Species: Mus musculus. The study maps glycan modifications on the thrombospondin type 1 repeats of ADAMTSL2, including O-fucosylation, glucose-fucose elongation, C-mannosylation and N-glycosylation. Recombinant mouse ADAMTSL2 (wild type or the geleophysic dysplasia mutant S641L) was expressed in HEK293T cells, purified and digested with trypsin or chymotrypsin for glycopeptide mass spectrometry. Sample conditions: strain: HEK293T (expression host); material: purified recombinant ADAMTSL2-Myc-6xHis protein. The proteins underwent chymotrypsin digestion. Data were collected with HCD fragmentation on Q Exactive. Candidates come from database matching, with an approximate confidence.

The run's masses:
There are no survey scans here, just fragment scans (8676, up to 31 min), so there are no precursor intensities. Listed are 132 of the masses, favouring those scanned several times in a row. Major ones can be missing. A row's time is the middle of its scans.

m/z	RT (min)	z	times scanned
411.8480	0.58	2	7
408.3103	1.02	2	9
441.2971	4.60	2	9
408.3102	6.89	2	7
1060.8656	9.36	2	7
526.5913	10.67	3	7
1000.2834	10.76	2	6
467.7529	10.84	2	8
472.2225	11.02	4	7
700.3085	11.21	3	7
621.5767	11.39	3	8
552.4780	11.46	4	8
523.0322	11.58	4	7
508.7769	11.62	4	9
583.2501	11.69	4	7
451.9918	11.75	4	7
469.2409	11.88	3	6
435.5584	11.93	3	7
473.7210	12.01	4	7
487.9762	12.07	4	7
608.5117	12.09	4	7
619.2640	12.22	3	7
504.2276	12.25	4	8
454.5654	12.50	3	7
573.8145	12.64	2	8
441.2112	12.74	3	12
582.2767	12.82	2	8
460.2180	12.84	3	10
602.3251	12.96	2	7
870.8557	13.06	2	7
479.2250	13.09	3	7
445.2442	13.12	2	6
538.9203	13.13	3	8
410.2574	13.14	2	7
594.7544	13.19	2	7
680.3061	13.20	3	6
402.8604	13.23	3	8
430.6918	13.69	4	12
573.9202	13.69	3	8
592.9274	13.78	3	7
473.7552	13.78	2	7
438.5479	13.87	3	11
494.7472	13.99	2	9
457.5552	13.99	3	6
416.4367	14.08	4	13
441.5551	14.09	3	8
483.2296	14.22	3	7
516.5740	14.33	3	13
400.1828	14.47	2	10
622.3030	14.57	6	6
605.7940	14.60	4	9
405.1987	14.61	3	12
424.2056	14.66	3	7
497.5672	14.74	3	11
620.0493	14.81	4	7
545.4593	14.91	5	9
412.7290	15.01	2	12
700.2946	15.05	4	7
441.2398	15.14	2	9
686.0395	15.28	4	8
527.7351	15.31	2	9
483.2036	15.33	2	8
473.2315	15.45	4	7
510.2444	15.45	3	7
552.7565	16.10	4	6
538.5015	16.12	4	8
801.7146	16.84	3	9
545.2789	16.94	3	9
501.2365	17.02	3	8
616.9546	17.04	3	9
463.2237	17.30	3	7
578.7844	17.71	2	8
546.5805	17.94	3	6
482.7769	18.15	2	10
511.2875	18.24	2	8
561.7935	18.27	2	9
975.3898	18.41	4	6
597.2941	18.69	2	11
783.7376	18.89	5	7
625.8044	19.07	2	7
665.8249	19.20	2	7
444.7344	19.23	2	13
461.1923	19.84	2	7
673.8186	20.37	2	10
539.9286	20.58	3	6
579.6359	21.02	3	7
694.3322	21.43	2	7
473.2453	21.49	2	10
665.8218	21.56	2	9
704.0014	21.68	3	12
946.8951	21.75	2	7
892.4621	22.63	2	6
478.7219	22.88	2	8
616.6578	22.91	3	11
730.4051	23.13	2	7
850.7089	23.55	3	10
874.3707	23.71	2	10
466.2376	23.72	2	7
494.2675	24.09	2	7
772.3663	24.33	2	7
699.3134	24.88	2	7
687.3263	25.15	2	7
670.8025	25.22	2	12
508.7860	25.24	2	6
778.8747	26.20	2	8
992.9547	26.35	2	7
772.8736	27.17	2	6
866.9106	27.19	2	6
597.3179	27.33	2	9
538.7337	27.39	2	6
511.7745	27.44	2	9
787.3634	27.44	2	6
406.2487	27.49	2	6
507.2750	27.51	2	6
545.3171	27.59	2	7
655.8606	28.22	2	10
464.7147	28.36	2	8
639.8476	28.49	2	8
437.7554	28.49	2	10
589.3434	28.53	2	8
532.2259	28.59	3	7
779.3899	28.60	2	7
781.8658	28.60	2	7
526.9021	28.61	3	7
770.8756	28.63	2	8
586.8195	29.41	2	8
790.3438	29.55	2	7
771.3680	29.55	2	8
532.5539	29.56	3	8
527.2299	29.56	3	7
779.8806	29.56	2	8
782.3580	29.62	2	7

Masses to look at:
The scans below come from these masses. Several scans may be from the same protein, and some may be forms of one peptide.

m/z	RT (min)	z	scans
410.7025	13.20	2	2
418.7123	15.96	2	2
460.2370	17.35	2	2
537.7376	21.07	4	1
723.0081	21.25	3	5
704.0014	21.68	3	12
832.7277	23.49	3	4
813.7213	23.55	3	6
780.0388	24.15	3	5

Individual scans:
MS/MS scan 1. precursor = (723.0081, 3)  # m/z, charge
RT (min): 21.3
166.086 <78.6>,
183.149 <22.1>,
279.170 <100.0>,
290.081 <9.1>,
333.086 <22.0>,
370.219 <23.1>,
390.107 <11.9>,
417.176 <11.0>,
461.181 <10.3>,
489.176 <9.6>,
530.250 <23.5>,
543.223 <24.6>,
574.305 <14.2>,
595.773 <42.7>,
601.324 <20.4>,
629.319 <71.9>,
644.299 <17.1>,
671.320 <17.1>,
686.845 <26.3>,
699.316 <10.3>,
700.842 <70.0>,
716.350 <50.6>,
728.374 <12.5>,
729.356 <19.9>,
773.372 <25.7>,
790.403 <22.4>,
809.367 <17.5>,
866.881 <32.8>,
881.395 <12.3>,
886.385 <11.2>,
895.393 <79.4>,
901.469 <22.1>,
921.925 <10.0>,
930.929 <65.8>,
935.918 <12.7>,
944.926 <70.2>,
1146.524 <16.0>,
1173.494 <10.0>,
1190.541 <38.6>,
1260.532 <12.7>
Ion assignments: {"166.086": "y1", "279.170": "y2", "290.081": "internal C[Carbamidomethyl]E", "333.086": "internal GC[Carbamidomethyl]D", "370.219": "b3", "390.107": "internal GC[Carbamidomethyl]DG", "530.250": "b4", "543.223": "internal PIGC[Carbamidomethyl]D", "595.773": "b10(2+)", "601.324": "a5", "629.319": "b5", "644.299": "b11(2+)", "700.842": "b12(2+)", "716.350": "b6", "729.356": "b13(2+)", "773.372": "b7", "809.367": "b14(2+)", "866.881": "b15(2+)", "886.385": "b16-H2O(2+)", "895.393": "b16(2+)", "901.469": "b8", "935.918": "b17-H2O(2+)", "944.926": "b17(2+)", "1190.541": "b10"}
Sequence: [Carbamidomethyl]-RGVC[Carbamidomethyl]VSGKC[Carbamidomethyl]EPIGC[Carbamidomethyl]DGVLF
P(correct): 0.70
Other candidates: none

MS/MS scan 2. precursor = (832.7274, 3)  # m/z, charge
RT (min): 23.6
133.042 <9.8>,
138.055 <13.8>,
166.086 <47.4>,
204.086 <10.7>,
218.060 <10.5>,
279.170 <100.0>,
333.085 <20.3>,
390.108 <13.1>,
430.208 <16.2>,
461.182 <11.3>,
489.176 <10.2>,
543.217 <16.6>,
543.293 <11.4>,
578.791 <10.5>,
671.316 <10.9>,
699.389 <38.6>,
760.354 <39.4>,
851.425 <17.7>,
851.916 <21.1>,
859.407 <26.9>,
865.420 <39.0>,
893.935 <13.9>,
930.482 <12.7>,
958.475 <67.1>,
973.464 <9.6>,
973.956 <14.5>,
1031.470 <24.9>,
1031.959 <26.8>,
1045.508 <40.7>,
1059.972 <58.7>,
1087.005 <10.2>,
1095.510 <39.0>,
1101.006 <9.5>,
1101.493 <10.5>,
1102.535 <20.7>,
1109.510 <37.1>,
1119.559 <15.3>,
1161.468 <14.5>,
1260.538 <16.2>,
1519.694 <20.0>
Ion assignments: {"133.042": "Imm-C(cam)", "166.086": "y1", "218.060": "internal GC[Carbamidomethyl]", "279.170": "y2", "333.085": "internal GC[Carbamidomethyl]D", "390.108": "internal GC[Carbamidomethyl]DG", "430.208": "b7(2+)", "543.293": "b4", "699.389": "b6", "760.354": "b13(2+)", "859.407": "b7", "865.420": "b15(2+)", "893.935": "b16(2+)", "930.482": "a8", "958.475": "b8", "973.956": "b17(2+)", "1031.470": "b18(2+)", "1045.508": "b9", "1059.972": "b19(2+)", "1101.006": "b20-NH3(2+)", "1102.535": "b10", "1109.510": "b20(2+)", "1519.694": "b13"}
Sequence: [Carbamidomethyl]-TDLRGVC[Carbamidomethyl]VSGKC[Carbamidomethyl]EPIGC[Carbamidomethyl]DGVLF
P(correct): 0.50
Other candidates: TD[Carbamidomethyl]LRGVC[Carbamidomethyl]VSGKC[Carbamidomethyl]EPIGC[Carbamidomethyl]DGVLF (0.15)
The fragments leave the site open.

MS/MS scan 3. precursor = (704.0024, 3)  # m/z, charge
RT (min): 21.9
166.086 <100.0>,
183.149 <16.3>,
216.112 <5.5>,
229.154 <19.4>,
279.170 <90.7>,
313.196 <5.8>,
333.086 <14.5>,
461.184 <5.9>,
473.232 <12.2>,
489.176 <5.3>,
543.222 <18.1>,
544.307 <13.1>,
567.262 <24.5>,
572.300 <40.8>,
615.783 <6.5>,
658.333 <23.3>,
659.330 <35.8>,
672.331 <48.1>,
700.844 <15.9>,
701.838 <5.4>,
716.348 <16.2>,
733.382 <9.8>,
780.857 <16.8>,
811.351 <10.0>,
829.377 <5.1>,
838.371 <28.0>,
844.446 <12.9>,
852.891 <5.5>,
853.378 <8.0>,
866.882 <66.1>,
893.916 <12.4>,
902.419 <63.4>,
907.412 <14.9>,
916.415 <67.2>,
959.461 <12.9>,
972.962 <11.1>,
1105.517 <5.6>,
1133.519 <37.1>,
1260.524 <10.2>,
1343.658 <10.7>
Ion assignments: {"166.086": "y1", "279.170": "y2", "313.196": "b3", "333.086": "internal GC[Carbamidomethyl]D", "473.232": "b4", "543.222": "internal PIGC[Carbamidomethyl]D", "567.262": "b10(2+)", "572.300": "b5", "615.783": "b11(2+)", "659.330": "b6", "672.331": "b12(2+)", "700.844": "b13(2+)", "716.348": "b7", "780.857": "b14(2+)", "838.371": "b15(2+)", "844.446": "b8", "866.882": "b16(2+)", "907.412": "b17-H2O(2+)", "916.415": "b17(2+)", "959.461": "y9-H2O", "972.962": "b18(2+)", "1105.517": "a10", "1133.519": "b10", "1343.658": "b12"}
Sequence: RGVC[Carbamidomethyl]VSGKC[Carbamidomethyl]EPIGC[Carbamidomethyl]DGVLF
P(correct): 0.99
Other candidates: none

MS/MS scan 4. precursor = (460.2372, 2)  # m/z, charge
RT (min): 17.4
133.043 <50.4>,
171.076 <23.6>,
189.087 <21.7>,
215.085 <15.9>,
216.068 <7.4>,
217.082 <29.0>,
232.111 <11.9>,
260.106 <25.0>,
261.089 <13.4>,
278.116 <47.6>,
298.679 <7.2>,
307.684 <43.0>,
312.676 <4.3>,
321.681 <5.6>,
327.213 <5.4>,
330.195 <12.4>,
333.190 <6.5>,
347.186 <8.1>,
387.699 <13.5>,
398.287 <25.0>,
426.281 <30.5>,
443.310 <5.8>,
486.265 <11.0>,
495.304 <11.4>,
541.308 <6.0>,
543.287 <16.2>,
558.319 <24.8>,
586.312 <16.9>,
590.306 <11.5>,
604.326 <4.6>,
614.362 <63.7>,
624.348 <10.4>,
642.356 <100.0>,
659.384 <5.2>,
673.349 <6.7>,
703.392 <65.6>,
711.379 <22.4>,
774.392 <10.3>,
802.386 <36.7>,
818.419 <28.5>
Ion assignments: {"133.043": "Imm-C(cam)", "189.087": "a2", "217.082": "b2", "260.106": "y2-H2O", "278.116": "y2", "312.676": "b6-H2O(2+)", "321.681": "b6(2+)", "327.213": "internal LRG", "426.281": "internal LRGV", "486.265": "b4", "543.287": "b5", "590.306": "y5", "614.362": "a6", "624.348": "b6-H2O", "642.356": "b6", "703.392": "y6", "774.392": "a7", "802.386": "b7", "818.419": "y7"}
Sequence: TDLRGVC[Carbamidomethyl]V
P(correct): 0.99
Other candidates: none

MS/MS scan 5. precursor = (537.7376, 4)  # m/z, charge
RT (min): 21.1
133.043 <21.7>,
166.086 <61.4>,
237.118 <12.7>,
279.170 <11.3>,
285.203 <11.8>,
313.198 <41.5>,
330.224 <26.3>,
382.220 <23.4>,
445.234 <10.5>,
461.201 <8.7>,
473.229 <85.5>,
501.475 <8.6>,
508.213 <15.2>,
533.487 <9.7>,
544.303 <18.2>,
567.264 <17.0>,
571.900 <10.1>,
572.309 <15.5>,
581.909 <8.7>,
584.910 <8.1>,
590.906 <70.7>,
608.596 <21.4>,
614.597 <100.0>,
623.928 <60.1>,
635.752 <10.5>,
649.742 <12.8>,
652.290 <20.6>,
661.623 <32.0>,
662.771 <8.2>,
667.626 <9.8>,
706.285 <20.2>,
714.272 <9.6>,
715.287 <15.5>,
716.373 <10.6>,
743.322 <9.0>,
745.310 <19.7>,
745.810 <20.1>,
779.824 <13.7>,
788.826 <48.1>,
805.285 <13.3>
Compared with scan 3, the neutral mass is about 37.94 Da heavier. The peaks in common include scan 3's b3, b4, b10(2+), y1 and y2.
Ion assignments: {"133.043": "Imm-C(cam)", "166.086": "y1", "237.118": "b4(2+)", "279.170": "y2", "285.203": "a3", "313.198": "b3", "445.234": "a4", "473.229": "b4", "533.487": "prec-NH3(4+)", "567.264": "b10(2+)", "571.900": "b15(3+)", "590.906": "b16(3+)", "623.928": "b17(3+)", "661.623": "b18(3+)", "745.310": "y13(2+)", "745.810": "y13(2+) iso1", "779.824": "y14-H2O(2+)", "788.826": "y14(2+)", "805.285": "y7"}
Sequence: RGVC[Carbamidomethyl]VSGKC[Carbamidomethyl]EPIGC[Carbamidomethyl]DGVLF + a calcium ion in place of two protons (+37.947 Da) (site open)
P(correct): 0.90
Other candidates: none

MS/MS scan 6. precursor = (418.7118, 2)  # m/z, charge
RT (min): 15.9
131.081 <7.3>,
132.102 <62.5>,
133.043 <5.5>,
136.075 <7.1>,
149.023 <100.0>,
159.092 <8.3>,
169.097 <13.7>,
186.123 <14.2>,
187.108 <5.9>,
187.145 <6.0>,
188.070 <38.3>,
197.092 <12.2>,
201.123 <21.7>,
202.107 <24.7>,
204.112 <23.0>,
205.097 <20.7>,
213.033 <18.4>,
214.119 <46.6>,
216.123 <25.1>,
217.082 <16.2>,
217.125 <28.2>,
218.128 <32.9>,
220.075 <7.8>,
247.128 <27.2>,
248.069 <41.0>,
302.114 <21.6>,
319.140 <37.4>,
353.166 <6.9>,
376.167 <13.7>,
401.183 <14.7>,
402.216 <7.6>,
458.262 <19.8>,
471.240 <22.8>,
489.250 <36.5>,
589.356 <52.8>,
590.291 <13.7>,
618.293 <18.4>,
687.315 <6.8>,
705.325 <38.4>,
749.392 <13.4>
Ion assignments: {"132.102": "y1", "133.043": "Imm-C(cam)", "220.075": "a2", "247.128": "y2", "248.069": "b2", "353.166": "b6(2+)", "376.167": "b3", "402.216": "internal C[Carbamidomethyl]KL", "458.262": "internal KLTD", "471.240": "b4-H2O", "489.250": "b4", "589.356": "y5", "590.291": "b5", "687.315": "b6-H2O", "705.325": "b6", "749.392": "y6"}
Sequence: SC[Carbamidomethyl]KLTDL
P(correct): 0.99
Other candidates: none

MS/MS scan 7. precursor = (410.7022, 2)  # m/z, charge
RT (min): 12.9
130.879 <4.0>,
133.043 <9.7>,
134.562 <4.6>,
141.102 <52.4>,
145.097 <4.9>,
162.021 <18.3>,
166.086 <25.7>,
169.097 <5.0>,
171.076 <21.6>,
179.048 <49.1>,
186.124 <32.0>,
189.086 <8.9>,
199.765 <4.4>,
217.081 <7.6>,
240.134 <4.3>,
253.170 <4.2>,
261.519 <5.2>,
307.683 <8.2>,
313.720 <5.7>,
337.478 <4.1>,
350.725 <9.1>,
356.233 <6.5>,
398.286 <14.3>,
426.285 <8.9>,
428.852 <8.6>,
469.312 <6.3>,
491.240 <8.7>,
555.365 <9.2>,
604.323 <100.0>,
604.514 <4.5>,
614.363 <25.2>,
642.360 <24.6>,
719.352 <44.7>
Relative to scan 4, the neutral mass is about 99.07 Da lighter. The peaks in common include scan 4's b2 and b6. Shifted by that mass: scan 4's y2 to 179.048 (y1 here), y5 to 491.240 (y4 here), y6 to 604.323 (y5 here), y7 to 719.352 (y6 here).
Ion assignments: {"133.043": "Imm-C(cam)", "179.048": "y1", "189.086": "a2", "217.081": "b2", "426.285": "internal LRGV", "491.240": "y4", "604.323": "y5", "614.363": "a6", "642.360": "b6", "719.352": "y6"}
Sequence: TDLRGVC[Carbamidomethyl]
P(correct): 0.99
Other candidates: none

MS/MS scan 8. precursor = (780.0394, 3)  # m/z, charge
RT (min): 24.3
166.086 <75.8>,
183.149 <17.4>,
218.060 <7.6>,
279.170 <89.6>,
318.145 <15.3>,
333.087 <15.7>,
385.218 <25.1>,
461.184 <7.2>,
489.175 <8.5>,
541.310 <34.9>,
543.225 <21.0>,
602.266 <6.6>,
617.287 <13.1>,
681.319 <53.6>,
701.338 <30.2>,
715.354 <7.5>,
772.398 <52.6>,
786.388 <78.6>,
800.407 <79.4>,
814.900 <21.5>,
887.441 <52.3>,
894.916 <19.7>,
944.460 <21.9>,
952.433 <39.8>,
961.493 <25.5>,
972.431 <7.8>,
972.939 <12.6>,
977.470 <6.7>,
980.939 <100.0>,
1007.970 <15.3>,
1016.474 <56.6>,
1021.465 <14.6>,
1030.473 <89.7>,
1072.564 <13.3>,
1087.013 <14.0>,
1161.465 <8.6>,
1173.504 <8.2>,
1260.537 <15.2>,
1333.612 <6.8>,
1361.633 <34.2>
Against scan 3, the neutral mass is about 228.11 Da heavier. Shared peaks include that scan's y1 and y2. Shifted by that mass: that scan's b3 to 541.310 (b5 here), b4 to 701.338 (b6 here), b5 to 800.407 (b7 here), b6 to 887.441 (b8 here), b7 to 944.460 (b9 here).
Ion assignments: {"166.086": "y1", "218.060": "internal GC[Carbamidomethyl]", "279.170": "y2", "333.087": "internal GC[Carbamidomethyl]D", "385.218": "b3", "541.310": "b5", "543.225": "internal PIGC[Carbamidomethyl]D", "681.319": "b12(2+)", "701.338": "b6", "786.388": "b14(2+)", "800.407": "b7", "814.900": "b15(2+)", "887.441": "b8", "894.916": "b16(2+)", "944.460": "b9", "952.433": "b17(2+)", "972.431": "b18-NH3(2+)", "972.939": "b18-NH3(2+) iso1", "977.470": "y9", "980.939": "b18(2+)", "1021.465": "b19-H2O(2+)", "1030.473": "b19(2+)", "1072.564": "b10", "1087.013": "b20(2+)", "1361.633": "b12"}
Sequence: DLRGVC[Carbamidomethyl]VSGKC[Carbamidomethyl]EPIGC[Carbamidomethyl]DGVLF
P(correct): 0.99
Other candidates: none

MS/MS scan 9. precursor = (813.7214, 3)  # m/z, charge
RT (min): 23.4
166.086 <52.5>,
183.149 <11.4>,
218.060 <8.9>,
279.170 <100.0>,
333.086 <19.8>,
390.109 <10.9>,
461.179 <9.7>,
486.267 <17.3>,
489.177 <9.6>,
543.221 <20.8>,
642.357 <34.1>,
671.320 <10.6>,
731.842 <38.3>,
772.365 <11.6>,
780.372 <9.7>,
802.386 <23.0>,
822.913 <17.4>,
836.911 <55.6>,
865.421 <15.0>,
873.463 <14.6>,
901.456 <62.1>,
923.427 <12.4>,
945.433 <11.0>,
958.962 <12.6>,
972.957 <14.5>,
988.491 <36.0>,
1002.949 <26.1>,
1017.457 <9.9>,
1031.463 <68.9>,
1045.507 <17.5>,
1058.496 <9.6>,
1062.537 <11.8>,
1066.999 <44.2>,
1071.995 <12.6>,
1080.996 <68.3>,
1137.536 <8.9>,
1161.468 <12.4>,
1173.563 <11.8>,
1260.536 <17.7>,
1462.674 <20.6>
Relative to scan 8, this peptide measures about 101.05 Da heavier. The peaks in common include that scan's y1 and y2. Moved by the same mass: scan 8's b3 to 486.267 (b4 here), b5 to 642.357 (b6 here), b6 to 802.386 (b7 here), b7 to 901.456 (b8 here), b8 to 988.491 (b9 here).
Ion assignments: {"166.086": "y1", "218.060": "internal GC[Carbamidomethyl]", "279.170": "y2", "333.086": "internal GC[Carbamidomethyl]D", "390.109": "internal GC[Carbamidomethyl]DG", "486.267": "b4", "543.221": "internal PIGC[Carbamidomethyl]D", "642.357": "b6", "731.842": "b13(2+)", "780.372": "b14(2+)", "802.386": "b7", "836.911": "b15(2+)", "865.421": "b16(2+)", "873.463": "a8", "901.456": "b8", "945.433": "b17(2+)", "988.491": "b9", "1002.949": "b18(2+)", "1031.463": "b19(2+)", "1045.507": "b10", "1071.995": "b20-H2O(2+)", "1080.996": "b20(2+)", "1137.536": "b21(2+)", "1462.674": "b13"}
Sequence: TDLRGVC[Carbamidomethyl]VSGKC[Carbamidomethyl]EPIGC[Carbamidomethyl]DGVLF
P(correct): 0.99
Other candidates: none

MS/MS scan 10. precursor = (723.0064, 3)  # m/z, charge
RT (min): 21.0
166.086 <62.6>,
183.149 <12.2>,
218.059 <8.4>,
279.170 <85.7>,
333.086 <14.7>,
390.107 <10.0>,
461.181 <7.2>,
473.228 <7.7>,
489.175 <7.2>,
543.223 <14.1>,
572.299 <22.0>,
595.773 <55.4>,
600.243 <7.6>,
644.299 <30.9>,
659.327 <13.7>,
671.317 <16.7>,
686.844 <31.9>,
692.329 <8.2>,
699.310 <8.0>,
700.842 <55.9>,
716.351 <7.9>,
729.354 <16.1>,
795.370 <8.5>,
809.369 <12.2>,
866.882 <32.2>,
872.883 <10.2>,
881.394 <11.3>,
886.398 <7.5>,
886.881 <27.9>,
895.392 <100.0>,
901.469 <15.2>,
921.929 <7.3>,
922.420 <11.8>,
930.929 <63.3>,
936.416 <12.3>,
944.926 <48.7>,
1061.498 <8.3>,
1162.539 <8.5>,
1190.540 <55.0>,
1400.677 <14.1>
Compared with scan 3, the neutral mass is about 57.01 Da heavier. Shared peaks include that scan's b4, b5, b6, b7, y1 and y2. Shifted by that mass, divided by the ion's charge: scan 3's b8 to 901.469, b10 to 1190.540, b10(2+) to 595.773, b11(2+) to 644.299, b12 to 1400.677.
Ion assignments: {"166.086": "y1", "218.059": "internal GC[Carbamidomethyl]", "279.170": "y2", "333.086": "internal GC[Carbamidomethyl]D", "390.107": "internal GC[Carbamidomethyl]DG", "473.228": "b4", "543.223": "internal PIGC[Carbamidomethyl]D", "572.299": "b5", "595.773": "b10(2+)", "600.243": "internal PIGC[Carbamidomethyl]DG", "644.299": "b11(2+)", "659.327": "b6", "692.329": "b12-NH3(2+)", "700.842": "b12(2+)", "716.351": "b7", "729.354": "b13(2+)", "809.369": "b14(2+)", "866.882": "b15(2+)", "886.881": "b16-NH3(2+)", "895.392": "b16(2+)", "901.469": "b8", "936.416": "b17-NH3(2+)", "944.926": "b17(2+)", "1061.498": "b9", "1162.539": "a10", "1190.540": "b10", "1400.677": "b12"}
Sequence: RGVC[Carbamidomethyl]VSGK[Carbamidomethyl]C[Carbamidomethyl]EPIGC[Carbamidomethyl]DGVLF
P(correct): 0.90
Other candidates: none

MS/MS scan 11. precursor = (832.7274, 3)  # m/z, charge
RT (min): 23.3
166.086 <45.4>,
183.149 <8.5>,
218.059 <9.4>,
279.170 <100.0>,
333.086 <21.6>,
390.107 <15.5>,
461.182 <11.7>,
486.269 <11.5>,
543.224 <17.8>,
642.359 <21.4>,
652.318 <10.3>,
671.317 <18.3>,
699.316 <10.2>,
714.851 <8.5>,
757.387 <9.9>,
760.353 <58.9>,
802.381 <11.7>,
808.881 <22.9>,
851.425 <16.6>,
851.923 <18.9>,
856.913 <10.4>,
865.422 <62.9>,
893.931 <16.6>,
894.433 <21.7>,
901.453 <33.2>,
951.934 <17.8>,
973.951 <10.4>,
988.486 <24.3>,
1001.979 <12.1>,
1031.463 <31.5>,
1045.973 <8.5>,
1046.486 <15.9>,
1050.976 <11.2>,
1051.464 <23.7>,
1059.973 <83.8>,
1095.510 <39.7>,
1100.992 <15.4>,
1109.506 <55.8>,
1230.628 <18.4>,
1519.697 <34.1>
Relative to scan 9, the neutral mass is about 57.02 Da heavier. Recurring here: scan 9's b4, b6, b7, b8, b9, y1 and y2. Moved by the same mass, divided by the ion's charge: that scan's b13 to 1519.697, b13(2+) to 760.353, b14(2+) to 808.881, b15(2+) to 865.422, b16(2+) to 893.931.
Ion assignments: {"166.086": "y1", "218.059": "internal GC[Carbamidomethyl]", "279.170": "y2", "333.086": "internal GC[Carbamidomethyl]D", "390.107": "internal GC[Carbamidomethyl]DG", "486.269": "b4", "543.224": "internal PIGC[Carbamidomethyl]D", "642.359": "b6", "760.353": "b13(2+)", "802.381": "b7", "808.881": "b14(2+)", "856.913": "b15-NH3(2+)", "865.422": "b15(2+)", "893.931": "b16(2+)", "894.433": "b16(2+) iso1", "901.453": "b8", "973.951": "b17(2+)", "988.486": "b9", "1031.463": "b18(2+)", "1050.976": "b19-H2O(2+)", "1051.464": "b19-NH3(2+)", "1059.973": "b19(2+)", "1100.992": "b20-NH3(2+)", "1109.506": "b20(2+)", "1230.628": "b11", "1519.697": "b13"}
Sequence: TDLRGVC[Carbamidomethyl]VSGK[Carbamidomethyl]C[Carbamidomethyl]EPIGC[Carbamidomethyl]DGVLF
P(correct): 0.70
Other candidates: none

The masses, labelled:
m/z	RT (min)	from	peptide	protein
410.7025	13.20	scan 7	TDLRGVC[Carbamidomethyl]	Adamtsl2
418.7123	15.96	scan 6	SC[Carbamidomethyl]KLTDL	Adamtsl2
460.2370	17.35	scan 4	TDLRGVC[Carbamidomethyl]V	Adamtsl2
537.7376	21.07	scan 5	RGVC[Carbamidomethyl]VSGKC[Carbamidomethyl]EPIGC[Carbamidomethyl]DGVLF and a calcium ion in place of two protons (+37.947 Da), position not fixed by the fragments	Adamtsl2
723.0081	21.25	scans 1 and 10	RGVC[Carbamidomethyl]VSGK[Carbamidomethyl]C[Carbamidomethyl]EPIGC[Carbamidomethyl]DGVLF	Adamtsl2
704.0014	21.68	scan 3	RGVC[Carbamidomethyl]VSGKC[Carbamidomethyl]EPIGC[Carbamidomethyl]DGVLF	Adamtsl2
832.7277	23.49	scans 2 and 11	TDLRGVC[Carbamidomethyl]VSGK[Carbamidomethyl]C[Carbamidomethyl]EPIGC[Carbamidomethyl]DGVLF (uncertain)	Adamtsl2, if the peptide is right
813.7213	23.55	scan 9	TDLRGVC[Carbamidomethyl]VSGKC[Carbamidomethyl]EPIGC[Carbamidomethyl]DGVLF	Adamtsl2
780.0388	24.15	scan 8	DLRGVC[Carbamidomethyl]VSGKC[Carbamidomethyl]EPIGC[Carbamidomethyl]DGVLF	Adamtsl2

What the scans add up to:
- Scans 3, 4, 5, 6, 7, 8, 9 and 10: 6 peptides of ADAMTS-like protein 2 (Adamtsl2, Q7TSK7). These scans cover residues 170-195 of its 957 residues. Scans 1, 2 and 11 may belong here too.